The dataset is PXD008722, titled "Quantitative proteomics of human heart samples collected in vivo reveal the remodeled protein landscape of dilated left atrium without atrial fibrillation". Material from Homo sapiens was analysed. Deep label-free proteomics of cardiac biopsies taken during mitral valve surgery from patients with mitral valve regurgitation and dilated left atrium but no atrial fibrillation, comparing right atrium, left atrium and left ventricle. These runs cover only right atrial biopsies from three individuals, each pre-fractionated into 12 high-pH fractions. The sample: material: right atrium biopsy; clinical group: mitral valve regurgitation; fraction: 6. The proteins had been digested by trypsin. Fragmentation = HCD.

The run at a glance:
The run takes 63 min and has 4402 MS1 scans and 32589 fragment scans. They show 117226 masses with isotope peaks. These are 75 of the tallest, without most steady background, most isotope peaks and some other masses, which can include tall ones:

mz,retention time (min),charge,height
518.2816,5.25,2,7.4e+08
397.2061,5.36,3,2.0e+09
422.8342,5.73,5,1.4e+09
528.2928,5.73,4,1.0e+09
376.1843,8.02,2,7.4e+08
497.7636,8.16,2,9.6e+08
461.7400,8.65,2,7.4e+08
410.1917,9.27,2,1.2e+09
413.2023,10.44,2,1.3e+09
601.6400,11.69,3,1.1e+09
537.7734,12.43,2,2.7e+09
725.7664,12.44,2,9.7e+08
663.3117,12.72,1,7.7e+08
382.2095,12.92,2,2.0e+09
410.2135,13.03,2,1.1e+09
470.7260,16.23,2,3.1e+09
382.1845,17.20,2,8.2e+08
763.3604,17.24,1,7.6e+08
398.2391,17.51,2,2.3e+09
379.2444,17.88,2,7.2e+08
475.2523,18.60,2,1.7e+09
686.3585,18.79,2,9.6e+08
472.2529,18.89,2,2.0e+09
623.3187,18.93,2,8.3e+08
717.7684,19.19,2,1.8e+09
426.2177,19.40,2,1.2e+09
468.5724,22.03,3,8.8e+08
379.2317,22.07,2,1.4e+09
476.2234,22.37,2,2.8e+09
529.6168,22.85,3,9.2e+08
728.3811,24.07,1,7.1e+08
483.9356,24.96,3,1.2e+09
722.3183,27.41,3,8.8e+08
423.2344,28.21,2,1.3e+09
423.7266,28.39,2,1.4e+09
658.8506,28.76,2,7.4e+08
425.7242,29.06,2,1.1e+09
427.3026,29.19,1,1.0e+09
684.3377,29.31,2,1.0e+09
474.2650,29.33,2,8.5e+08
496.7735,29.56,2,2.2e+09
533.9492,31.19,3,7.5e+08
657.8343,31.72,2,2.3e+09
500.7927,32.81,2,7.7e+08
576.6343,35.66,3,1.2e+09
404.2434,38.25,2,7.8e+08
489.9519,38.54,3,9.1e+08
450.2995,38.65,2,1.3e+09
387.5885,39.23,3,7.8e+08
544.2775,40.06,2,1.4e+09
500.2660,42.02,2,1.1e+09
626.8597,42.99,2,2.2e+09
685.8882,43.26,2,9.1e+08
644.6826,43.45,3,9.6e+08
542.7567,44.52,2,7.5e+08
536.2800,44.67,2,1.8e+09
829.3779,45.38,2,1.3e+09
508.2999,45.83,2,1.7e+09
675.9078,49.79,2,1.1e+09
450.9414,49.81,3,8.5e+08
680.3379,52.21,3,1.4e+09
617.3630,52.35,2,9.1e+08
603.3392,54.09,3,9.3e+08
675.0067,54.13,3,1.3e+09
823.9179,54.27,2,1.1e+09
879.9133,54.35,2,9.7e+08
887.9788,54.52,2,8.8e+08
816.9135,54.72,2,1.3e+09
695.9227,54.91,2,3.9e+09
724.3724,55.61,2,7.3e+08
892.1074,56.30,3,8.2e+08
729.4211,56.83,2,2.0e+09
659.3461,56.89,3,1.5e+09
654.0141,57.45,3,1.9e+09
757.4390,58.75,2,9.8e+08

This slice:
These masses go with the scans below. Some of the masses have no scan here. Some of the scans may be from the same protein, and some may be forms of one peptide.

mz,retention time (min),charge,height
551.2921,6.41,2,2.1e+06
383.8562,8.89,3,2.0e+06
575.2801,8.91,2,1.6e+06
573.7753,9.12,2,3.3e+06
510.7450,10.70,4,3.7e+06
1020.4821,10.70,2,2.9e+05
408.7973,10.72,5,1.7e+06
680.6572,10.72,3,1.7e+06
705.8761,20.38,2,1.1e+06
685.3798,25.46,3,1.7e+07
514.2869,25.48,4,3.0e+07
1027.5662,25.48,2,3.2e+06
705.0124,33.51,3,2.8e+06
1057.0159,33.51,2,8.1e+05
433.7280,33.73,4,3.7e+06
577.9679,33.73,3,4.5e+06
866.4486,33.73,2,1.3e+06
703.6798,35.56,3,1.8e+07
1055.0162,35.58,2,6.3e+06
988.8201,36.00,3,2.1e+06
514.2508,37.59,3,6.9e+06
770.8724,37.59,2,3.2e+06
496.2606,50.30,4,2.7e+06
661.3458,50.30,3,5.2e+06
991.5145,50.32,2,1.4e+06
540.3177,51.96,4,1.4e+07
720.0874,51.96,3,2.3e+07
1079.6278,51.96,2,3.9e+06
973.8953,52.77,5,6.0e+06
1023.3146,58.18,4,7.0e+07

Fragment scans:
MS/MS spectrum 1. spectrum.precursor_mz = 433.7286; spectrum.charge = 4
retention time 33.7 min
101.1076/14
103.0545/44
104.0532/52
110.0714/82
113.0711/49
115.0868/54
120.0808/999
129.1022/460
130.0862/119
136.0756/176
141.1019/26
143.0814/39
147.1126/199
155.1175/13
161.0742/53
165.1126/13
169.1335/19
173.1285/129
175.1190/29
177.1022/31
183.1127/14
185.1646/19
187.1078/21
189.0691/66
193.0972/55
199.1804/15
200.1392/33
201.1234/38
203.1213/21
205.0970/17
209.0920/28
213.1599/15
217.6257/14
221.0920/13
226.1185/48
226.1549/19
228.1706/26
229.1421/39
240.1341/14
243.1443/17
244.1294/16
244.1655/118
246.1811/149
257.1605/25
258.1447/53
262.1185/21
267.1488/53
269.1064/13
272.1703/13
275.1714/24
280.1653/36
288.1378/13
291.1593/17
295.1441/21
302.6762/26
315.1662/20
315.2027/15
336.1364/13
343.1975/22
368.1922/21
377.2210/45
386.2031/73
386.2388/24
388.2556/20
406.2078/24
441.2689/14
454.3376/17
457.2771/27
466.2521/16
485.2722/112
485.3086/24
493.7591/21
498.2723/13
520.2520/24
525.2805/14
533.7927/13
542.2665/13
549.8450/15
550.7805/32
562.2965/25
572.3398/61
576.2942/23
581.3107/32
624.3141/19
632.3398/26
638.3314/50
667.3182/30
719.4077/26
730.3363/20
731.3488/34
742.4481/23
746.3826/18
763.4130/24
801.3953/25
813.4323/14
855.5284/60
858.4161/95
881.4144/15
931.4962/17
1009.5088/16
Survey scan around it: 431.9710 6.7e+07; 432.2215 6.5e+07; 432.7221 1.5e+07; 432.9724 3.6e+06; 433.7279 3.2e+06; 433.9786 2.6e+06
Identified fragments: 101.1076 = imm K | 104.0532 = imm M | 115.0868 = a2 | 120.0808 = imm F | 129.1022 = y1-H2O | 130.0862 = y1-NH3 | 136.0756 = imm Y | 143.0814 = b2 | 147.1126 = y1 | 161.0742 = internal GM-CO | 177.1022 = internal GF-CO | 189.0691 = internal GM | 193.0972 = internal GY-CO | 200.1392 = internal AK | 205.0970 = internal GF | 217.6257 = y4 2+ | 221.0920 = internal GY | 228.1706 = y2-H2O | 243.1443 = internal NK | 244.1294 = internal KD | 246.1811 = y2 | 262.1185 = internal FN | 288.1378 = internal GMV | 291.1593 = y5 2+ | 315.1662 = internal AKD | 336.1364 = internal FGM | 343.1975 = internal KDV | 368.1922 = b4-H2O | 377.2210 = y3 | 386.2031 = b4 | 406.2078 = internal KGYG | 457.2771 = a5 | 466.2521 = b9 2+ | 485.2722 = b5 | 493.7591 = y9 2+ | 542.2665 = y10-NH3 2+ | 550.7805 = y10 2+ | 576.2942 = b11 2+ | 581.3107 = y5 | 624.3141 = y11 2+ | 632.3398 = b6 | 638.3314 = y6 | 746.3826 = b7 | 801.3953 = y7 | 858.4161 = y8 | 931.4962 = b9
Call: AAKDVFNKGYGFGMVK
Conf.: 99%
Other contenders: none

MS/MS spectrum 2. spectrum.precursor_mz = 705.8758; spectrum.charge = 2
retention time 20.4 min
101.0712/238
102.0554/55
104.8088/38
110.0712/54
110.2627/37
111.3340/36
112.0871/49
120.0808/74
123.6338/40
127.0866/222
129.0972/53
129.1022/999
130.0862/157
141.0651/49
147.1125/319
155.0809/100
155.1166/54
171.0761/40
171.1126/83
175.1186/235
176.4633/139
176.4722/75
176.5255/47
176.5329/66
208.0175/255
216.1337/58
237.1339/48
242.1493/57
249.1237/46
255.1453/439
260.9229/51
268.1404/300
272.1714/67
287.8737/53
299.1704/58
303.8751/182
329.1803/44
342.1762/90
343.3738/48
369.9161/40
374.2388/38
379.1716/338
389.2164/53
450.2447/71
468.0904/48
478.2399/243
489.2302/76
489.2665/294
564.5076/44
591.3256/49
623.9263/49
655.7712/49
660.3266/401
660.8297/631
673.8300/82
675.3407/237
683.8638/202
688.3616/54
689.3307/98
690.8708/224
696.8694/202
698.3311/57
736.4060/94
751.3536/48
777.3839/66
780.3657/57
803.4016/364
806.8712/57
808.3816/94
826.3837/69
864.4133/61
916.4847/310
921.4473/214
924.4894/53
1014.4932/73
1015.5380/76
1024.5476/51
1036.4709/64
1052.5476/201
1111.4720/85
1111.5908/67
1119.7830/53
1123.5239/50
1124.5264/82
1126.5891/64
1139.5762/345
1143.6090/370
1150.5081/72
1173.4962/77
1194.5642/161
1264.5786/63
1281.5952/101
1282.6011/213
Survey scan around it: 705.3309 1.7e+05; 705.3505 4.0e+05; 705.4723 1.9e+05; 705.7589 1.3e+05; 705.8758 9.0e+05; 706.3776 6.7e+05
Identified fragments: 101.0712 = imm Q | 112.0871 = imm R-NH3 | 175.1186 = y1 | 255.1453 = y2-NH3 | 268.1404 = b2 | 272.1714 = y2 | 329.1803 = internal LQS | 342.1762 = y3-NH3 | 379.1716 = b3-NH3 | 478.2399 = b4-NH3 | 591.3256 = b5-NH3 | 675.3407 = y6 | 696.8694 = parent-H2O 2+ | 736.4060 = b6 | 803.4016 = y7 | 916.4847 = y8 | 924.4894 = b8 | 1024.5476 = a9 | 1052.5476 = b9 | 1111.5908 = a10 | 1126.5891 = y10-NH3 | 1139.5762 = b10 | 1143.6090 = y10
Call: (-17.03)-QRQVLQSTQSPR
Conf.: 99%
Other contenders: none

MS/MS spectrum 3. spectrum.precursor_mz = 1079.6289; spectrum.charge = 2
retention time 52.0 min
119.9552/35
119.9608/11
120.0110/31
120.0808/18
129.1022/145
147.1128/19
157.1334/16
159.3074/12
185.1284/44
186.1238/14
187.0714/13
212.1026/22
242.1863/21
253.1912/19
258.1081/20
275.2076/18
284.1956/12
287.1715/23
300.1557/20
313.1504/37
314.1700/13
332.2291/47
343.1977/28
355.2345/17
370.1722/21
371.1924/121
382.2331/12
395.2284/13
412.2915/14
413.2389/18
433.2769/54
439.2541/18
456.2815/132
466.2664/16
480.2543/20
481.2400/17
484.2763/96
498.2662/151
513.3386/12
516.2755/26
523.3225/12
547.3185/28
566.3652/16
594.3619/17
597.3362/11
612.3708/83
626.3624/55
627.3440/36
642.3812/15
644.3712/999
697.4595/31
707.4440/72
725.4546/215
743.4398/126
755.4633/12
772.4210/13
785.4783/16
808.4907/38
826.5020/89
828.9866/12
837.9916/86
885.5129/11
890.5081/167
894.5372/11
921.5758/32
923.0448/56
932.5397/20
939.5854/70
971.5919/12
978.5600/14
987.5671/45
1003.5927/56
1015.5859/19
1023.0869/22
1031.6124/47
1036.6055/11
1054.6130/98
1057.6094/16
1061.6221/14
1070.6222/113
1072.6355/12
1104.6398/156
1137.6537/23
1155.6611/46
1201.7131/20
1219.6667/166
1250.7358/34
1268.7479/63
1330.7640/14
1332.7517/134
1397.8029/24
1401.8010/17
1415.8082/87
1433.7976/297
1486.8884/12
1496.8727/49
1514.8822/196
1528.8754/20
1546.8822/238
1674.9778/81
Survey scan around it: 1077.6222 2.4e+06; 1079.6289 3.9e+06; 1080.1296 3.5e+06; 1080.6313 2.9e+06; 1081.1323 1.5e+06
Identified fragments: 120.0808 = imm F | 129.1022 = y1-H2O | 147.1128 = y1 | 157.1334 = a2 | 185.1284 = b2 | 186.1238 = internal GK | 187.0714 = internal EG | 212.1026 = internal PN | 242.1863 = internal LK | 258.1081 = internal AEG | 275.2076 = y2 | 287.1715 = internal TGK | 300.1557 = internal EGL | 313.1504 = internal PNT | 314.1700 = b3 | 332.2291 = y3 | 343.1977 = a4 | 370.1722 = internal PNTG | 371.1924 = b4 | 412.2915 = internal GLKL | 433.2769 = y4 | 456.2815 = a5 | 466.2664 = b5-H2O | 484.2763 = b5 | 498.2662 = internal PNTGK | 547.3185 = y5 | 594.3619 = b6-H2O | 612.3708 = b6 | 626.3624 = y6-H2O | 627.3440 = y6-NH3 | 644.3712 = y6 | 697.4595 = a7 | 707.4440 = b7-H2O | 725.4546 = b7 | 743.4398 = y7 | 808.4907 = b8-H2O | 826.5020 = b8 | 828.9866 = y15-H2O 2+ | 837.9916 = y15 2+ | 890.5081 = y8 | 894.5372 = y16 2+ | 921.5758 = b9-H2O | 923.0448 = y17 2+ | 939.5854 = b9 | 978.5600 = y18-H2O 2+ | 987.5671 = y18 2+ | 1003.5927 = y9 | 1023.0869 = y19 2+ | 1036.6055 = b10-H2O | 1054.6130 = b10 | 1070.6222 = parent-H2O 2+ | 1104.6398 = y10 | 1137.6537 = b11-H2O | 1155.6611 = b11 | 1219.6667 = y11 | 1250.7358 = b12-H2O | 1268.7479 = b12 | 1332.7517 = y12 | 1397.8029 = b13-H2O | 1415.8082 = b13 | 1433.7976 = y13 | 1486.8884 = a14 | 1496.8727 = b14-H2O | 1514.8822 = b14 | 1528.8754 = y14-H2O | 1546.8822 = y14 | 1674.9778 = y15
Call: LAEGLKLTLDTIFVPNTGKK
Conf.: 99%
Other contenders: none

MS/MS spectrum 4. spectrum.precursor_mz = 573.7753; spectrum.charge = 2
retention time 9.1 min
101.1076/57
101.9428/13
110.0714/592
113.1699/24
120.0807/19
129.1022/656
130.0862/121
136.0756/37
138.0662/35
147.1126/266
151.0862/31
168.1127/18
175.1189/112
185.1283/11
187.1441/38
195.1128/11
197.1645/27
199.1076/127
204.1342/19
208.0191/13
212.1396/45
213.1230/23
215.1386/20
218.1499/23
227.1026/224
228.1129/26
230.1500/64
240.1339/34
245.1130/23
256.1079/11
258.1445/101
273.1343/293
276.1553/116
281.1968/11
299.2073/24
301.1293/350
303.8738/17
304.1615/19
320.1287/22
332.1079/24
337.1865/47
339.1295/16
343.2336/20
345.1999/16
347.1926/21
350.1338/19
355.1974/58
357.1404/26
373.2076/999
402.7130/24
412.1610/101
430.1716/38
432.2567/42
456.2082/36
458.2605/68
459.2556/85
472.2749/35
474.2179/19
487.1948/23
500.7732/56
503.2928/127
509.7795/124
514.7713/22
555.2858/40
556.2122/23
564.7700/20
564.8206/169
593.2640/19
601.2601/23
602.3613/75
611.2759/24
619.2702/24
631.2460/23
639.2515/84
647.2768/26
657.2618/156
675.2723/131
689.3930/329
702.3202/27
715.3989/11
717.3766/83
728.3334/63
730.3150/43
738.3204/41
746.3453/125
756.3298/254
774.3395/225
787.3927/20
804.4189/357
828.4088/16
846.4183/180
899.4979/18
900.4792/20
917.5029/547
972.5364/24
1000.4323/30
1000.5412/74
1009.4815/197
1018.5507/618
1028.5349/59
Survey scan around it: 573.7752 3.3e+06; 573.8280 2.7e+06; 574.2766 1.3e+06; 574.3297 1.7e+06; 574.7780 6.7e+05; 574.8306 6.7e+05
Identified fragments: 101.1076 = imm K | 110.0714 = imm H | 129.1022 = y1-H2O | 130.0862 = y1-NH3 | 136.0756 = imm Y | 147.1126 = y1 | 199.1076 = internal PE-CO | 227.1026 = internal PE | 258.1445 = y2-H2O | 273.1343 = a2 | 276.1553 = y2 | 301.1293 = b2 | 350.1338 = internal YEG | 355.1974 = y3-H2O | 373.2076 = y3 | 412.1610 = b3-H2O | 430.1716 = b3 | 472.2749 = y4 | 487.1948 = b4 | 556.2122 = b5-H2O | 564.7700 = parent-H2O 2+ | 647.2768 = a6 | 657.2618 = b6-H2O | 675.2723 = b6 | 717.3766 = y7 | 746.3453 = a7 | 756.3298 = b7-H2O | 774.3395 = b7 | 828.4088 = y8-H2O | 846.4183 = y8 | 1000.4323 = b9 | 1009.4815 = y9
Call: HYEGSTVPEK
Conf.: 99%
Other contenders: none
Looks chimeric with: KTLDSVAKER, 2+, precursor 573.83. Ions: 175.1189 = y1 | 230.1500 = b2 | 304.1615 = y2 | 343.2336 = b3 | 432.2567 = y3 | 458.2605 = b4 | 503.2928 = y4 | 602.3613 = y5 | 689.3930 = y6 | 715.3989 = b7 | 804.4189 = y7 | 917.5029 = y8 | 972.5364 = b9 | 1018.5507 = y9

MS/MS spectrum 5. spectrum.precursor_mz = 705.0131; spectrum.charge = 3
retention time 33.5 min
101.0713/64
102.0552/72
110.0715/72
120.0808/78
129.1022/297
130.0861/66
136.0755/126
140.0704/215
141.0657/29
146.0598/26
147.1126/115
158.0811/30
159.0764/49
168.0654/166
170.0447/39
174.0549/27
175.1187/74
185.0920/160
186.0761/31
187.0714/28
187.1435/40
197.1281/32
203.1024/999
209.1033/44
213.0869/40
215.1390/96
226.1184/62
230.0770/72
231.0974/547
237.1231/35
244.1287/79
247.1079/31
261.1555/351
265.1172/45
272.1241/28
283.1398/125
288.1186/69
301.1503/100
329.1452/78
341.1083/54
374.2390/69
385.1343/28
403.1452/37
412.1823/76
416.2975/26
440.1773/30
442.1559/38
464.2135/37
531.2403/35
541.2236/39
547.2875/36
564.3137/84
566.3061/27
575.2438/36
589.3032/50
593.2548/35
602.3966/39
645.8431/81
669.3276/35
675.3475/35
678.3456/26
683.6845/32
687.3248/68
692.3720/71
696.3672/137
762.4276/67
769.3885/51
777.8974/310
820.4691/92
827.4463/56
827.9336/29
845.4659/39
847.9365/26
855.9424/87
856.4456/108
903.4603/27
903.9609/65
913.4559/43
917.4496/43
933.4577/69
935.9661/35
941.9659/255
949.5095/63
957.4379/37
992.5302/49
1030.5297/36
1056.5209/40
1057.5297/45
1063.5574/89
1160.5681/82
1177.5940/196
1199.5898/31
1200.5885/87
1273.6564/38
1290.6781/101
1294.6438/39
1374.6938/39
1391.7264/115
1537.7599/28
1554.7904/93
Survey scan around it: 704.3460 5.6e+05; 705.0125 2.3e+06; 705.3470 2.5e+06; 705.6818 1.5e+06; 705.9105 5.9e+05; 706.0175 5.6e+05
Identified fragments: 101.0713 = imm Q | 102.0552 = imm E | 129.1022 = y1-H2O | 130.0861 = y1-NH3 | 136.0755 = imm Y | 147.1126 = y1 | 159.0764 = internal EG-CO | 187.0714 = internal EG | 187.1435 = internal TL-CO | 197.1281 = internal TL-H2O | 203.1024 = a2 | 213.0869 = b2-H2O | 215.1390 = internal TL | 230.0770 = internal GDG | 231.0974 = b2 | 237.1231 = internal YT-CO | 244.1287 = y2-NH3 | 247.1079 = internal YT-H2O | 261.1555 = y2 | 265.1172 = internal YT | 272.1241 = internal DGV | 288.1186 = b3 | 329.1452 = internal GDGV | 374.2390 = y3 | 385.1343 = b4-H2O | 403.1452 = b4 | 442.1559 = b5-H2O | 541.2236 = b6-H2O | 547.2875 = y4-NH3 | 564.3137 = y4 | 589.3032 = y9 2+ | 645.8431 = y10 2+ | 675.3475 = y5-NH3 | 692.3720 = y5 | 696.3672 = y11 2+ | 769.3885 = y12-NH3 2+ | 777.8974 = y12 2+ | 820.4691 = y6 | 855.9424 = y14 2+ | 856.4456 = y14 2+ isotope | 913.4559 = y15 2+ | 933.4577 = y16-NH3 2+ | 941.9659 = y16 2+ | 949.5095 = y7 | 1063.5574 = y8 | 1160.5681 = y9-NH3 | 1177.5940 = y9 | 1273.6564 = y10-NH3 | 1290.6781 = y10 | 1374.6938 = y11-NH3 | 1391.7264 = y11 | 1537.7599 = y12-NH3 | 1554.7904 = y12
Call: TEGDGVYTLNNEKQW(+3.99)INK
Conf.: 90%
Other contenders: none

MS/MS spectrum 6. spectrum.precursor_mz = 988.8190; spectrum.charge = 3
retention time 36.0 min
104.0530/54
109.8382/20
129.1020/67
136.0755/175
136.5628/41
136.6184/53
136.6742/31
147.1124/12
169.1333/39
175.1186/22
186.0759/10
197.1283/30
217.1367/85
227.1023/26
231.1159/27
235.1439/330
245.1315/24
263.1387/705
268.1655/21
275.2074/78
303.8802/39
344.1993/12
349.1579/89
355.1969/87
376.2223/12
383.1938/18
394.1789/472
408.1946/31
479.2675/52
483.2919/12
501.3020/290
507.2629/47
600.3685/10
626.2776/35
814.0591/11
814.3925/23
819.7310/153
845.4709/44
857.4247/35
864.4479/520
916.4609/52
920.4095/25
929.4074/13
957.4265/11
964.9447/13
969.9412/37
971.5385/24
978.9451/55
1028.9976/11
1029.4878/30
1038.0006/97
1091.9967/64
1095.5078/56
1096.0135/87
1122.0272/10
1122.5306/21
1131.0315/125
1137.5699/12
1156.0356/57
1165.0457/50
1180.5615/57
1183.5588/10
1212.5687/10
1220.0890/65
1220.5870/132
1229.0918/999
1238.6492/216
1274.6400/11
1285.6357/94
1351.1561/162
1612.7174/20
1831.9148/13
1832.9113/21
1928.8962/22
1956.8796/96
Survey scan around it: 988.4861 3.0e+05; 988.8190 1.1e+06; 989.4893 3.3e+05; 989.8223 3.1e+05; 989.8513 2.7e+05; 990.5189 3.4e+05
Identified fragments: 104.0530 = imm M | 129.1020 = y1-H2O | 136.0755 = imm Y | 147.1124 = y1 | 169.1333 = internal PV-CO | 197.1283 = internal PV | 227.1023 = internal PE | 231.1159 = internal VM | 235.1439 = a2 | 245.1315 = b2-H2O | 263.1387 = b2 | 268.1655 = internal PVA | 275.2074 = y2 | 344.1993 = internal VML | 355.1969 = internal PEK | 383.1938 = internal PVAD | 394.1789 = b3 | 479.2675 = a4 | 483.2919 = y4-H2O | 501.3020 = y4 | 507.2629 = b4 | 600.3685 = y5 | 626.2776 = internal PVADQD | 845.4709 = y8 | 857.4247 = y22 3+ | 916.4609 = y15 2+ | 1028.9976 = y17-H2O 2+ | 1029.4878 = y17-NH3 2+ | 1038.0006 = y17 2+ | 1095.5078 = y18 2+ | 1096.0135 = y18 2+ isotope | 1122.0272 = y19-H2O 2+ | 1122.5306 = y19-H2O 2+ isotope | 1131.0315 = y19 2+ | 1137.5699 = y10 | 1180.5615 = y20 2+ | 1220.0890 = y21-H2O 2+ | 1220.5870 = y21-NH3 2+ | 1229.0918 = y21 2+ | 1274.6400 = y11 | 1285.6357 = y22 2+ | 1351.1561 = y23 2+ | 1831.9148 = y15 | 1832.9113 = y15 isotope
Call: YVMLPVADQDQC(+57.02)IRHYEGSTVPEKK isolated at M+1
Conf.: 99%
Other contenders: none

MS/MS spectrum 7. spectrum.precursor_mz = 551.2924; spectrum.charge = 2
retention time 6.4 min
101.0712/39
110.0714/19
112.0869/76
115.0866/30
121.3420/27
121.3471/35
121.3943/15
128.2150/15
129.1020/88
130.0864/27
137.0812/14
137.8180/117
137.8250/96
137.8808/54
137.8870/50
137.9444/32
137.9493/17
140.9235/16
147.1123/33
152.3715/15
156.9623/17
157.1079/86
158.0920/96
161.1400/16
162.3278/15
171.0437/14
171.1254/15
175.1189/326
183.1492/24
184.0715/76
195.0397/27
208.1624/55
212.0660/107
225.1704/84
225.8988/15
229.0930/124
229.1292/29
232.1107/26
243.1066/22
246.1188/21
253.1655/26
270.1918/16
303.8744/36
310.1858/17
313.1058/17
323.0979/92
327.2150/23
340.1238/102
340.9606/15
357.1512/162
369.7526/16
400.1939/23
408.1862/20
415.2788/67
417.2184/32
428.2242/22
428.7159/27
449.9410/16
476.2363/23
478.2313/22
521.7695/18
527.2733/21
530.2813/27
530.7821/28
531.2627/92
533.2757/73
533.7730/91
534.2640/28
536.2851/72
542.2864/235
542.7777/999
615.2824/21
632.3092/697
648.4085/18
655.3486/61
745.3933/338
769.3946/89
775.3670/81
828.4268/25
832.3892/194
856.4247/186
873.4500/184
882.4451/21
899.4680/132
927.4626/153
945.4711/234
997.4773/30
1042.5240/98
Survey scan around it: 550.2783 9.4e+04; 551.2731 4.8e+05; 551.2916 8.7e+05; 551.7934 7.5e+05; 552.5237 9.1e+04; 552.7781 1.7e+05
Identified fragments: 112.0869 = imm R-NH3 | 157.1079 = y1-H2O | 158.0920 = y1-NH3 | 175.1189 = y1 | 229.1292 = y2-NH3 | 253.1655 = b2-NH3 | 270.1918 = b2 | 310.1858 = b3-NH3 | 327.2150 = b3 | 408.1862 = y10-NH3 2+ | 428.7159 = b10 2+ | 534.2640 = y6 | 542.2864 = parent-H2O 2+ | 542.7777 = parent-NH3 2+ | 655.3486 = b7 | 769.3946 = b9 | 775.3670 = y9 | 828.4268 = a10 | 832.3892 = y10 | 856.4247 = b10 | 899.4680 = a11 | 927.4626 = b11 | 945.4711 = y11
Call: RLGPGSSGGSAR
Conf.: 99%
Other contenders: none

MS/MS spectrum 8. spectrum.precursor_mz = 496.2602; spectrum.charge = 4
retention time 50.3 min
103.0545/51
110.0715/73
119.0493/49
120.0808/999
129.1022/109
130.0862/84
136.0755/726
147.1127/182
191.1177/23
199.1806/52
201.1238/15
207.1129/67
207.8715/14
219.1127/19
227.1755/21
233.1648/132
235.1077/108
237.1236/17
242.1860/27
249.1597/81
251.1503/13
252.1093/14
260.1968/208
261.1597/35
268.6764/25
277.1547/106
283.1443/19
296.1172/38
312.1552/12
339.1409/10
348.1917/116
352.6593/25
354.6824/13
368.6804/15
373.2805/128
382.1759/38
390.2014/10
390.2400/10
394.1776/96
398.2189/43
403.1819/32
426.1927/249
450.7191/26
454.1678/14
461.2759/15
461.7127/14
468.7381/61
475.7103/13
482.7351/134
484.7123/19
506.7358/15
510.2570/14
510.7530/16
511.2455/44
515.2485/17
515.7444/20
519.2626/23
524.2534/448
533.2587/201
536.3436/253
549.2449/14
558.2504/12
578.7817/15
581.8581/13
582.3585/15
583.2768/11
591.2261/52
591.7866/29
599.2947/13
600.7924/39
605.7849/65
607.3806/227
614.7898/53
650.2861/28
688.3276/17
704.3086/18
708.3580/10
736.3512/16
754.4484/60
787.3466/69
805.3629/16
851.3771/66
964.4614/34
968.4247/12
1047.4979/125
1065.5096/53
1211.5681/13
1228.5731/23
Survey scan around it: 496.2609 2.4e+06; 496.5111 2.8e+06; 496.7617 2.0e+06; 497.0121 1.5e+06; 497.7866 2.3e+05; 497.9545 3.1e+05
Identified fragments: 110.0715 = imm H | 120.0808 = imm F | 129.1022 = y1-H2O | 130.0862 = y1-NH3 | 136.0755 = imm Y | 147.1127 = y1 | 191.1177 = internal FA-CO | 199.1806 = internal LI-CO | 207.1129 = internal AY-CO | 219.1127 = internal FA | 227.1755 = internal LI | 233.1648 = a2 | 235.1077 = internal AY | 242.1860 = y2-H2O | 249.1597 = internal YL-CO | 251.1503 = internal IH | 252.1093 = internal HN | 260.1968 = y2 | 261.1597 = b2 | 268.6764 = y4 2+ | 277.1547 = internal YL | 339.1409 = internal HNS | 348.1917 = internal AYL | 368.6804 = b6 2+ | 373.2805 = y3 | 382.1759 = internal YFA | 390.2400 = internal YLI | 398.2189 = b3 | 426.1927 = b7 2+ | 454.1678 = internal NSHD | 461.2759 = internal AYLI | 482.7351 = b8 2+ | 524.2534 = b9-H2O 2+ | 533.2587 = b9 2+ | 536.3436 = y4 | 599.2947 = b5 | 605.7849 = b10-H2O 2+ | 607.3806 = y5 | 614.7898 = b10 2+ | 688.3276 = b11 2+ | 708.3580 = a6 | 736.3512 = b6 | 754.4484 = y6 | 851.3771 = b7 | 964.4614 = b8 | 1047.4979 = b9-H2O | 1065.5096 = b9 | 1228.5731 = b10
Call: FIHNSHDLTYFAYLIK
Conf.: 99%
Other contenders: none

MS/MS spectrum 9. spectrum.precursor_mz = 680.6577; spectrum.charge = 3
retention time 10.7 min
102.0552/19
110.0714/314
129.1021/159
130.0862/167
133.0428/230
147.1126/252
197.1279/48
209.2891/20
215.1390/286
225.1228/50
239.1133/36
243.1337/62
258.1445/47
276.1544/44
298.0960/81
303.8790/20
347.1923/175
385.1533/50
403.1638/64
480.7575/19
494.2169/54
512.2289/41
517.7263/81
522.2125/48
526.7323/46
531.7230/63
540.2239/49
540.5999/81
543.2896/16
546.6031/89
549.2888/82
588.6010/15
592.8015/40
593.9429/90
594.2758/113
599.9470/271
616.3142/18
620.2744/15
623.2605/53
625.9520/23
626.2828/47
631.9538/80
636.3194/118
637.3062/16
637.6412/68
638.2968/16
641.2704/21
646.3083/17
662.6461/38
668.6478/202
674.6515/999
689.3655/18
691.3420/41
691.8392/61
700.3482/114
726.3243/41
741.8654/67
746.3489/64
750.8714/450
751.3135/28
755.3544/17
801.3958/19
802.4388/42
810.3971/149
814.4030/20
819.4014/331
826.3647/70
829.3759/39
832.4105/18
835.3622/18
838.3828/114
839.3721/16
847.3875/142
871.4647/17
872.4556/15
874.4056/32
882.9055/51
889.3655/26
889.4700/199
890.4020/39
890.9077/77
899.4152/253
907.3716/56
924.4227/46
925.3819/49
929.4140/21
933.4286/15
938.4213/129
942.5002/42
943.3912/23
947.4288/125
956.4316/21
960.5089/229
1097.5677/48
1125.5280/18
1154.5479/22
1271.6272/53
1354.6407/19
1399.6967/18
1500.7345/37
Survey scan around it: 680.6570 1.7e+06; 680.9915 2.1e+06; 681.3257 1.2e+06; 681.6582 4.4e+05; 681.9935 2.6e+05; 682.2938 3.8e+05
Identified fragments: 102.0552 = a1 | 110.0714 = imm H | 129.1021 = y1-H2O | 130.0862 = y1-NH3 | 133.0428 = imm C(cam) | 147.1126 = y1 | 215.1390 = a2 | 225.1228 = b2-H2O | 239.1133 = internal HT | 243.1337 = b2 | 258.1445 = y2-H2O | 276.1544 = y2 | 298.0960 = internal C(+57.02)H | 347.1923 = y3 | 385.1533 = b3-H2O | 403.1638 = b3 | 480.7575 = y9 2+ | 512.2289 = a4 | 522.2125 = b4-H2O | 531.7230 = b9-H2O 2+ | 540.2239 = b4 | 546.6031 = y15 3+ | 549.2888 = y10 2+ | 592.8015 = y11 2+ | 599.9470 = y16 3+ | 623.2605 = b5-H2O | 636.3194 = y12 2+ | 637.6412 = y17 3+ | 641.2704 = b5 | 674.6515 = parent-H2O 3+ | 691.3420 = y13-H2O 2+ | 691.8392 = y13-NH3 2+ | 700.3482 = y13 2+ | 741.8654 = y14-H2O 2+ | 750.8714 = y14 2+ | 751.3135 = b6-H2O | 802.4388 = y7 | 810.3971 = y15-H2O 2+ | 819.4014 = y15 2+ | 838.3828 = b15-H2O 2+ | 847.3875 = b15 2+ | 871.4647 = y8-H2O | 882.9055 = b16 2+ | 889.4700 = y8 | 890.9077 = y16-NH3 2+ | 899.4152 = y16 2+ | 925.3819 = b8-H2O | 938.4213 = b17-H2O 2+ | 942.5002 = y9-H2O | 943.3912 = b8 | 947.4288 = b17 2+ | 960.5089 = y9 | 1097.5677 = y10 | 1271.6272 = y12 | 1399.6967 = y13 | 1500.7345 = y14
Call: ELC(+57.02)HTQSSHASLRADAEK
Conf.: 99%
Other contenders: none

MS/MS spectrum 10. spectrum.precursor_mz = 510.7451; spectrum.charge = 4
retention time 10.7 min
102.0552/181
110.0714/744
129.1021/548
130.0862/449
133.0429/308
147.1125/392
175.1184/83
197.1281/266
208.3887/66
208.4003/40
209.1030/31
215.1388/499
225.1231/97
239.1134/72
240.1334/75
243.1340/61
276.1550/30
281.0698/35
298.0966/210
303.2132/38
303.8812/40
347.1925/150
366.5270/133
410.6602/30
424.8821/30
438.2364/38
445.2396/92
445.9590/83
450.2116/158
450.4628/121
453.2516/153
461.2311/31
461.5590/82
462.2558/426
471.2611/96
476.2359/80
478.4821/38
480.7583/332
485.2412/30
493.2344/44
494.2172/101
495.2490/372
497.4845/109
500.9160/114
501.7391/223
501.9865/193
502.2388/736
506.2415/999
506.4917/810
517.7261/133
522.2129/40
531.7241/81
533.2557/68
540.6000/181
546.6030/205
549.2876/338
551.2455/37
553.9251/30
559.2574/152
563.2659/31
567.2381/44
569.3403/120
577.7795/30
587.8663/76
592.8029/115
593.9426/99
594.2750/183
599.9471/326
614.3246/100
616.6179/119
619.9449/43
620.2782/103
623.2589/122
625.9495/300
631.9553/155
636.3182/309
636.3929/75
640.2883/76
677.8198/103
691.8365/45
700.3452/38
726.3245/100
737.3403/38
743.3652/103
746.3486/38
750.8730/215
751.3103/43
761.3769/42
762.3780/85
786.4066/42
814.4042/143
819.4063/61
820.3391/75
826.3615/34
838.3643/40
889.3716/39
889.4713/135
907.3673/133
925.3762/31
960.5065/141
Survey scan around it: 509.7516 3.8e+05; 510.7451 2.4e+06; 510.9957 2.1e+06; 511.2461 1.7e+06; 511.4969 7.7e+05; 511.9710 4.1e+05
Same neutral mass as scan 9, at another charge and at about the same time. Shared peaks include that scan's y10 2+, y11 2+, y12 2+, y13 2+, y14 2+, y15 2+, y15 3+ and y16 3+.
Identified fragments: 102.0552 = a1 | 110.0714 = imm H | 129.1021 = y1-H2O | 130.0862 = y1-NH3 | 133.0429 = imm C(cam) | 147.1125 = y1 | 209.1030 = internal HA | 215.1388 = a2 | 225.1231 = b2-H2O | 239.1134 = internal HT | 243.1340 = b2 | 276.1550 = y2 | 298.0966 = internal C(+57.02)H | 347.1925 = y3 | 366.5270 = y10 3+ | 445.2396 = y8 2+ | 450.2116 = y16 4+ | 450.4628 = y16 4+ isotope | 478.4821 = y17 4+ | 480.7583 = y9 2+ | 500.9160 = y14 3+ | 506.2415 = parent-H2O 4+ | 506.4917 = parent-NH3 4+ | 522.2129 = b4-H2O | 531.7241 = b9-H2O 2+ | 533.2557 = y5 | 546.6030 = y15 3+ | 549.2876 = y10 2+ | 567.2381 = b10-H2O 2+ | 592.8029 = y11 2+ | 599.9471 = y16 3+ | 623.2589 = b5-H2O | 631.9553 = b17 3+ | 636.3182 = y12 2+ | 691.8365 = y13-NH3 2+ | 700.3452 = y13 2+ | 750.8730 = y14 2+ | 819.4063 = y15 2+ | 889.4713 = y8 | 925.3762 = b8-H2O | 960.5065 = y9
Call: ELC(+57.02)HTQSSHASLRADAEK
Conf.: 99%
Other contenders: none

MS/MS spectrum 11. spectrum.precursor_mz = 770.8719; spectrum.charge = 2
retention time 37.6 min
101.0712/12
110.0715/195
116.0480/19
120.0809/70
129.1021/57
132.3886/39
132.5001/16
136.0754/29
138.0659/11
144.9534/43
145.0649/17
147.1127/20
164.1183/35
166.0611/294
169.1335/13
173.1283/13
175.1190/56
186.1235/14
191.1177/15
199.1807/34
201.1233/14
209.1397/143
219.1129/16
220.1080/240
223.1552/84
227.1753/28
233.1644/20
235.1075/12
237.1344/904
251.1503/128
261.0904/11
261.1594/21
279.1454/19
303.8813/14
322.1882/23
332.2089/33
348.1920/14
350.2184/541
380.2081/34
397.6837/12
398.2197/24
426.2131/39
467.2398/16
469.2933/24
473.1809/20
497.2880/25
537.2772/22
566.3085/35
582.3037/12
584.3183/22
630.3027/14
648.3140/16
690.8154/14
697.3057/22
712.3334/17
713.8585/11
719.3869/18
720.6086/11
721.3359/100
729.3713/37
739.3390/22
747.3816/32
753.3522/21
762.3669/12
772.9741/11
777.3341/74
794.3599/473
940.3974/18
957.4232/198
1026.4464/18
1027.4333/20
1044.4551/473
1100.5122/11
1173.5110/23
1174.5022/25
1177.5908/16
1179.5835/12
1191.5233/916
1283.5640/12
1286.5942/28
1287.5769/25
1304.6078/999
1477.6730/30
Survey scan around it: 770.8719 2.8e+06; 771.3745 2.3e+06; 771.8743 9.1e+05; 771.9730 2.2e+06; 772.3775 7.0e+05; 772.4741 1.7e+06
Identified fragments: 101.0712 = imm Q | 110.0715 = imm H | 120.0809 = imm F | 136.0754 = imm Y | 175.1190 = y1 | 209.1397 = a2 | 223.1552 = internal HL-CO | 233.1644 = internal LF-CO | 235.1075 = internal FS | 237.1344 = b2 | 251.1503 = internal HL | 261.1594 = internal LF | 322.1882 = y2 | 332.2089 = b3-H2O | 348.1920 = internal LFS | 350.2184 = b3 | 397.6837 = y6 2+ | 398.2197 = internal HLF | 469.2933 = a4 | 473.1809 = internal PC(+57.02)SQ | 497.2880 = b4 | 537.2772 = y4 | 566.3085 = b5-H2O | 584.3183 = b5 | 697.3057 = y5 | 712.3334 = y11-H2O 2+ | 719.3869 = a6 | 721.3359 = y11 2+ | 729.3713 = b6-H2O | 747.3816 = b6 | 777.3341 = y6-NH3 | 794.3599 = y6 | 940.3974 = y7-NH3 | 957.4232 = y7 | 1026.4464 = y8-H2O | 1027.4333 = y8-NH3 | 1044.4551 = y8 | 1173.5110 = y9-H2O | 1174.5022 = y9-NH3 | 1191.5233 = y9 | 1286.5942 = y10-H2O | 1287.5769 = y10-NH3 | 1304.6078 = y10
Call: VHLFSYPC(+57.02)SQFR
Conf.: 99%
Other contenders: none

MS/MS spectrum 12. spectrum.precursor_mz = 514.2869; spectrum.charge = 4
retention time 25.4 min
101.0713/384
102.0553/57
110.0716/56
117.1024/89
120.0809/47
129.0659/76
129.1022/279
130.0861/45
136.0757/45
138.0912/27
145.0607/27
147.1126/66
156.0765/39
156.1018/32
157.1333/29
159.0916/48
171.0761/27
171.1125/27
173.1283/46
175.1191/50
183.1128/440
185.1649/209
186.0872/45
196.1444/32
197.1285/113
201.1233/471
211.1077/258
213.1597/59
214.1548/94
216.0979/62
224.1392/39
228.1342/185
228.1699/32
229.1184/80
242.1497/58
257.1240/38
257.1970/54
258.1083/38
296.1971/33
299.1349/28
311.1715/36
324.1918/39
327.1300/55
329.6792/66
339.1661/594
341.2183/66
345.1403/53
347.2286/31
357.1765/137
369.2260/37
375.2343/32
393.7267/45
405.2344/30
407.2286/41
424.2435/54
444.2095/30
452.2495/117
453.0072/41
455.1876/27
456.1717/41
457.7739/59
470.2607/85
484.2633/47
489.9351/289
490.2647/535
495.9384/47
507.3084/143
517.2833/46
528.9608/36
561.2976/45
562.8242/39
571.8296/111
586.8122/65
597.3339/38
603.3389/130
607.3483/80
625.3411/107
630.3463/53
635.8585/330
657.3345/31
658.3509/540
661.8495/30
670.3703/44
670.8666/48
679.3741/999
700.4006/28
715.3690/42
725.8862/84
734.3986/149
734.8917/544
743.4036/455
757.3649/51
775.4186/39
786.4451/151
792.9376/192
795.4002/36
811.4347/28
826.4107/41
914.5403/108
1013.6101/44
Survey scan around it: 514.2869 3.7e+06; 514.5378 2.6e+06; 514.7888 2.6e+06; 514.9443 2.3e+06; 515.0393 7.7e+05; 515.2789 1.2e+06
Identified fragments: 101.0713 = imm Q | 102.0553 = a1 | 129.0659 = internal GA | 145.0607 = internal SG | 175.1191 = y1 | 185.1649 = internal LV-CO | 201.1233 = a2 | 211.1077 = b2-H2O | 213.1597 = internal LV | 214.1548 = internal QL-CO | 216.0979 = internal QS | 228.1342 = internal VQ | 228.1699 = internal VK | 229.1184 = b2 | 242.1497 = internal QL | 257.1970 = internal KK | 258.1083 = internal GAE | 329.6792 = y6 2+ | 339.1661 = b3-H2O | 341.2183 = internal VQL | 345.1403 = internal SGAE | 357.1765 = b3 | 375.2343 = y3 | 393.7267 = y7 2+ | 405.2344 = y11 3+ | 424.2435 = y12 3+ | 452.2495 = b4-H2O | 457.7739 = y8 2+ | 470.2607 = b4 | 495.9384 = y14 3+ | 507.3084 = y9 2+ | 528.9608 = y15 3+ | 561.2976 = y5 | 562.8242 = y10-H2O 2+ | 571.8296 = y10 2+ | 607.3483 = y11 2+ | 635.8585 = y12 2+ | 658.3509 = y6 | 670.3703 = y13-H2O 2+ | 670.8666 = y13-NH3 2+ | 679.3741 = y13 2+ | 734.3986 = y14-H2O 2+ | 734.8917 = y14-NH3 2+ | 743.4036 = y14 2+ | 786.4451 = y7 | 792.9376 = y15 2+ | 914.5403 = y8 | 1013.6101 = y9
Call: EVQLVQSGAEVKKPGESLR
Conf.: 99%
Other contenders: none

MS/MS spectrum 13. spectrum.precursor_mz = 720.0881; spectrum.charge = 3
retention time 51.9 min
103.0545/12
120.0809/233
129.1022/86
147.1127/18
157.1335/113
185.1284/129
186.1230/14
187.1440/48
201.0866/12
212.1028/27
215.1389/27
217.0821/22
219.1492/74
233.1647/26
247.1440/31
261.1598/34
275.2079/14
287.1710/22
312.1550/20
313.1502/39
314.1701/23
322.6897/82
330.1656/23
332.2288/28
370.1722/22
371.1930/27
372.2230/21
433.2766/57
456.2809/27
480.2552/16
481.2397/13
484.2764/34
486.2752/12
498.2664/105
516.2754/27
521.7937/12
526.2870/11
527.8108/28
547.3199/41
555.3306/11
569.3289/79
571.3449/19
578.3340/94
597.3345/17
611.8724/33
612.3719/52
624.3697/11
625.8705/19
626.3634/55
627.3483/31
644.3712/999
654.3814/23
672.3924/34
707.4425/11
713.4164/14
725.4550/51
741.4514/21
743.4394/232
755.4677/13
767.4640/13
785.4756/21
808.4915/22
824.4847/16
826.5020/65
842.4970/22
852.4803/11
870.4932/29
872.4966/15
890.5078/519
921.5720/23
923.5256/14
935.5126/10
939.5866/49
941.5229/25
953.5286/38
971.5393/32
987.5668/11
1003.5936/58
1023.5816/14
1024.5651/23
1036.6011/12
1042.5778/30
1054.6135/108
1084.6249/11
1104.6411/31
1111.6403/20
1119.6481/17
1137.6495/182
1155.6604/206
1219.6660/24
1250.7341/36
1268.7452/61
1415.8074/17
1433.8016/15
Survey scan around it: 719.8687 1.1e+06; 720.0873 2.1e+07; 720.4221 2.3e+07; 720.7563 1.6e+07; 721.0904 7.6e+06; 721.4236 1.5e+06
The same neutral mass as scan 3, at another charge and at about the same time. Shared peaks include that scan's y6, y7, y8, y9, y10, y11, y13 and y18 2+.
Identified fragments: 120.0809 = imm F | 129.1022 = y1-H2O | 147.1127 = y1 | 157.1335 = a2 | 185.1284 = b2 | 186.1230 = internal GK | 187.1440 = internal LT-CO | 201.0866 = internal AE | 212.1028 = internal PN | 215.1389 = internal LT | 217.0821 = internal DT | 219.1492 = internal FV-CO | 233.1647 = internal IF-CO | 247.1440 = internal FV | 261.1598 = internal IF | 275.2079 = y2 | 287.1710 = internal TGK | 312.1550 = internal TLD-H2O | 313.1502 = internal PNT | 314.1701 = b3 | 322.6897 = y6 2+ | 330.1656 = internal TLD | 332.2288 = y3 | 370.1722 = internal PNTG | 371.1930 = b4 | 372.2230 = y7 2+ | 433.2766 = y4 | 456.2809 = a5 | 484.2764 = b5 | 498.2664 = internal PNTGK | 527.8108 = b10 2+ | 547.3199 = y5 | 569.3289 = b11-H2O 2+ | 578.3340 = b11 2+ | 612.3719 = b6 | 625.8705 = b12-H2O 2+ | 626.3634 = y6-H2O | 627.3483 = y6-NH3 | 644.3712 = y6 | 707.4425 = b7-H2O | 725.4550 = b7 | 743.4394 = y7 | 808.4915 = b8-H2O | 826.5020 = b8 | 872.4966 = y8-H2O | 890.5078 = y8 | 921.5720 = b9-H2O | 939.5866 = b9 | 987.5668 = y18 2+ | 1003.5936 = y9 | 1036.6011 = b10-H2O | 1054.6135 = b10 | 1104.6411 = y10 | 1137.6495 = b11-H2O | 1155.6604 = b11 | 1219.6660 = y11 | 1250.7341 = b12-H2O | 1268.7452 = b12 | 1415.8074 = b13 | 1433.8016 = y13
Call: LAEGLKLTLDTIFVPNTGKK
Conf.: 99%
Other contenders: none

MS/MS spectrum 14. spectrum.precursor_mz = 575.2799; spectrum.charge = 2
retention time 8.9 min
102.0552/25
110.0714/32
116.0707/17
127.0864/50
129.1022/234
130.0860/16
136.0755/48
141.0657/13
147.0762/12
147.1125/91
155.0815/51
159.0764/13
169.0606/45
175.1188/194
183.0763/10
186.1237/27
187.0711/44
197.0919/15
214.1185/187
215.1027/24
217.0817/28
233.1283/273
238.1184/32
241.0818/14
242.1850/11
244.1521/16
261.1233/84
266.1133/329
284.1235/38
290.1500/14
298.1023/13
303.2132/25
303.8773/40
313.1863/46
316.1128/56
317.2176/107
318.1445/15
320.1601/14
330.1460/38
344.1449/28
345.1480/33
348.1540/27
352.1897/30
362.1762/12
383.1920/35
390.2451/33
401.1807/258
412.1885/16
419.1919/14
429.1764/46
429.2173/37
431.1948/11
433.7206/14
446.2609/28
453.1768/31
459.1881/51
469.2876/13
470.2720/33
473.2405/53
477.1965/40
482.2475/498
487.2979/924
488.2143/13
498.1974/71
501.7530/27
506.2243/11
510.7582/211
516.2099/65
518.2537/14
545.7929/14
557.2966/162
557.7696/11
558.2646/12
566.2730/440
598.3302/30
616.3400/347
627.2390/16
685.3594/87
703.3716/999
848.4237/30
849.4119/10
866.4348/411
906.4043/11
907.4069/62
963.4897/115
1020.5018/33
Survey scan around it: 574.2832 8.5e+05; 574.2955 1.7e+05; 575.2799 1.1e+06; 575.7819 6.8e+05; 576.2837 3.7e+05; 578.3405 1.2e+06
Identified fragments: 102.0552 = a1 | 127.0864 = internal GP-CO | 136.0755 = imm Y | 155.0815 = internal GP | 159.0764 = a2 | 169.0606 = b2-H2O | 175.1188 = y1 | 187.0711 = b2 | 217.0817 = internal SE | 233.1283 = internal PY-CO | 261.1233 = internal PY | 266.1133 = b3-H2O | 284.1235 = b3 | 303.2132 = y2 | 313.1863 = internal PSK | 318.1445 = internal GPY | 330.1460 = internal PYS-H2O | 348.1540 = internal PYS | 352.1897 = y6 2+ | 390.2451 = y3 | 429.1764 = b4-H2O | 433.7206 = y7 2+ | 469.2876 = y4-H2O | 470.2720 = y4-NH3 | 473.2405 = y8-H2O 2+ | 477.1965 = internal PYSE | 482.2475 = y8 2+ | 487.2979 = y4 | 501.7530 = y9-H2O 2+ | 510.7582 = y9 2+ | 516.2099 = b5-H2O | 566.2730 = parent-H2O 2+ | 598.3302 = y5-H2O | 616.3400 = y5 | 685.3594 = y6-H2O | 703.3716 = y6 | 848.4237 = y7-H2O | 849.4119 = y7-NH3 | 866.4348 = y7 | 963.4897 = y8 | 1020.5018 = y9
Call: EGPYSEPSKR
Conf.: 99%
Other contenders: none

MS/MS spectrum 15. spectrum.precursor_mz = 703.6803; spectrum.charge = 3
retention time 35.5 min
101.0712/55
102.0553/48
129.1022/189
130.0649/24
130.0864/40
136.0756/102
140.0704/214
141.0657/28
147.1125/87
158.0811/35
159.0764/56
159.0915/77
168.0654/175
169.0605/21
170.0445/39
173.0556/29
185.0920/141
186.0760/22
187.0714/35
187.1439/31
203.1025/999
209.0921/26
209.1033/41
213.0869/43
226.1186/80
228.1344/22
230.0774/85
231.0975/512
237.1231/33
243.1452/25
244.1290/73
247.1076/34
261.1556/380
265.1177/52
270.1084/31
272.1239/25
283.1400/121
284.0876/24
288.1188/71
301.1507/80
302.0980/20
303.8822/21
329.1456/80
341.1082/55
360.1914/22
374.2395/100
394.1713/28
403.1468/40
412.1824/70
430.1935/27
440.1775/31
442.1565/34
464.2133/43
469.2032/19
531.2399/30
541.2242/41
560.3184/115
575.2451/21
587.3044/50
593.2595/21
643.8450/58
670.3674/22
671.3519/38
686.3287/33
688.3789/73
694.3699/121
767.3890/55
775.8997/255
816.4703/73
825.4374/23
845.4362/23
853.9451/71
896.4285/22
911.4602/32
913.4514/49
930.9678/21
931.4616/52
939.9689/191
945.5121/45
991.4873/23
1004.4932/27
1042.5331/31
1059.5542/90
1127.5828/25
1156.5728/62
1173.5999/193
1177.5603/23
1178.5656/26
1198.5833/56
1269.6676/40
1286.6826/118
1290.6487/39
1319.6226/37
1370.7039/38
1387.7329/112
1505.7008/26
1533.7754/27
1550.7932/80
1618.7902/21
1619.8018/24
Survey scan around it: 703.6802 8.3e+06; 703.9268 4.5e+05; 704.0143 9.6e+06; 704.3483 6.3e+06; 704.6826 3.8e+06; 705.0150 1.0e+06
Against scan 5, this peptide measures about 4.00 Da lighter. Recurring here: that scan's b2, b3, b4, y1, y2 and y3. Moved by the same mass: scan 5's y4 to 560.3184, y5 to 688.3789, y6 to 816.4703, y7 to 945.5121, y8 to 1059.5542.
Identified fragments: 101.0712 = imm Q | 102.0553 = imm E | 129.1022 = y1-H2O | 130.0864 = y1-NH3 | 136.0756 = imm Y | 147.1125 = y1 | 159.0764 = internal EG-CO | 159.0915 = imm W | 169.0605 = internal EG-H2O | 173.0556 = internal GD | 187.0714 = internal EG | 203.1025 = a2 | 213.0869 = b2-H2O | 228.1344 = internal LN | 230.0774 = internal GDG | 231.0975 = b2 | 237.1231 = internal YT-CO | 243.1452 = y2-H2O | 244.1290 = y2-NH3 | 247.1076 = internal YT-H2O | 261.1556 = y2 | 265.1177 = internal YT | 270.1084 = b3-H2O | 272.1239 = internal DGV | 284.0876 = internal EGD-H2O | 288.1188 = b3 | 302.0980 = internal EGD | 329.1456 = internal GDGV | 374.2395 = y3 | 403.1468 = b4 | 442.1565 = b5-H2O | 541.2242 = b6-H2O | 560.3184 = y4 | 587.3044 = y9 2+ | 643.8450 = y10 2+ | 671.3519 = y5-NH3 | 688.3789 = y5 | 694.3699 = y11 2+ | 767.3890 = y12-NH3 2+ | 775.8997 = y12 2+ | 816.4703 = y6 | 825.4374 = y13 2+ | 845.4362 = y14-NH3 2+ | 853.9451 = y14 2+ | 911.4602 = y15 2+ | 930.9678 = y16-H2O 2+ | 931.4616 = y16-NH3 2+ | 939.9689 = y16 2+ | 945.5121 = y7 | 1004.4932 = y17 2+ | 1042.5331 = y8-NH3 | 1059.5542 = y8 | 1156.5728 = y9-NH3 | 1173.5999 = y9 | 1269.6676 = y10-NH3 | 1286.6826 = y10 | 1370.7039 = y11-NH3 | 1387.7329 = y11 | 1533.7754 = y12-NH3 | 1550.7932 = y12
Call: TEGDGVYTLNNEKQWINK
Conf.: 99%
Other contenders: none

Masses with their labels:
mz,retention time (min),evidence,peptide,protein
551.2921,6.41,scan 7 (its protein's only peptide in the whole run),RLGPGSSGGSAR,TMEM11 (rests on one peptide)
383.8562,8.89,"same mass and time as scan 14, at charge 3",EGPYSEPSKR,PALM2AKAP2
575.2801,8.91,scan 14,EGPYSEPSKR,PALM2AKAP2
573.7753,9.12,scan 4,HYEGSTVPEK,HP
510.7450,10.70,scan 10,ELC(+57.02)HTQSSHASLRADAEK,RRBP1
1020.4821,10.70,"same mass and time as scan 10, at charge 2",ELC(+57.02)HTQSSHASLRADAEK,RRBP1
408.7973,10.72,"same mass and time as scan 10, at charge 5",ELC(+57.02)HTQSSHASLRADAEK,RRBP1
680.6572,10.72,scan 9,ELC(+57.02)HTQSSHASLRADAEK,RRBP1
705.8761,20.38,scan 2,(-17.03)-QRQVLQSTQSPR,PALM2AKAP2
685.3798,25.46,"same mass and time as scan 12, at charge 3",EVQLVQSGAEVKKPGESLR,IGHV5-10-1
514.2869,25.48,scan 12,EVQLVQSGAEVKKPGESLR,IGHV5-10-1
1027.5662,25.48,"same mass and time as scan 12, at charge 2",EVQLVQSGAEVKKPGESLR,IGHV5-10-1
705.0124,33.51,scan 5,TEGDGVYTLNNEKQW(+3.99)INK,HP
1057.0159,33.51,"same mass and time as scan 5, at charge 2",TEGDGVYTLNNEKQW(+3.99)INK,HP
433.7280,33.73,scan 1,AAKDVFNKGYGFGMVK,VDAC3
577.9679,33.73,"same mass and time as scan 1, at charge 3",AAKDVFNKGYGFGMVK,VDAC3
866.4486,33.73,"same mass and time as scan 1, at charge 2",AAKDVFNKGYGFGMVK,VDAC3
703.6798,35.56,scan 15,TEGDGVYTLNNEKQWINK,HP
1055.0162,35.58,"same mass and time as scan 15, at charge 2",TEGDGVYTLNNEKQWINK,HP
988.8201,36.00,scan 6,YVMLPVADQDQC(+57.02)IRHYEGSTVPEKK isolated at M+1,HP
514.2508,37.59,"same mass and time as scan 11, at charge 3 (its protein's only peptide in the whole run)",VHLFSYPC(+57.02)SQFR,EML1 (rests on one peptide)
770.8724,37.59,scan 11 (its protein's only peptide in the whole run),VHLFSYPC(+57.02)SQFR,EML1 (rests on one peptide)
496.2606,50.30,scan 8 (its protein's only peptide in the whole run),FIHNSHDLTYFAYLIK,TBC1D4 (rests on one peptide)
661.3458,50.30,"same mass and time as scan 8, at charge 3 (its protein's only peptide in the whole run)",FIHNSHDLTYFAYLIK,TBC1D4 (rests on one peptide)
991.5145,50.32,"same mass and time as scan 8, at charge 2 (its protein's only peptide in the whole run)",FIHNSHDLTYFAYLIK,TBC1D4 (rests on one peptide)
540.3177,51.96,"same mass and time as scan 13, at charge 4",LAEGLKLTLDTIFVPNTGKK,VDAC3
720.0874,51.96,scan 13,LAEGLKLTLDTIFVPNTGKK,VDAC3
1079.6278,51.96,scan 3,LAEGLKLTLDTIFVPNTGKK,VDAC3
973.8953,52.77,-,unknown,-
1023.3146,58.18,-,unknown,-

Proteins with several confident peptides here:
- Scans 1, 3 and 13: 2 peptides of Non-selective voltage-gated ion channel VDAC3 (VDAC3, Q9Y277). These scans cover residues 13-28 and 91-110 of its 283 residues.
- Scans 2 and 14: 2 peptides of PALM2-AKAP2 fusion protein (PALM2AKAP2, Q9Y2D5). These scans cover residues 646-655 and 970-981 of its 1103 residues.
- Scans 4, 5, 6 and 15: 3 peptides of Haptoglobin (HP, P00738). These scans cover residues 119-136 and 298-322 of its 406 residues.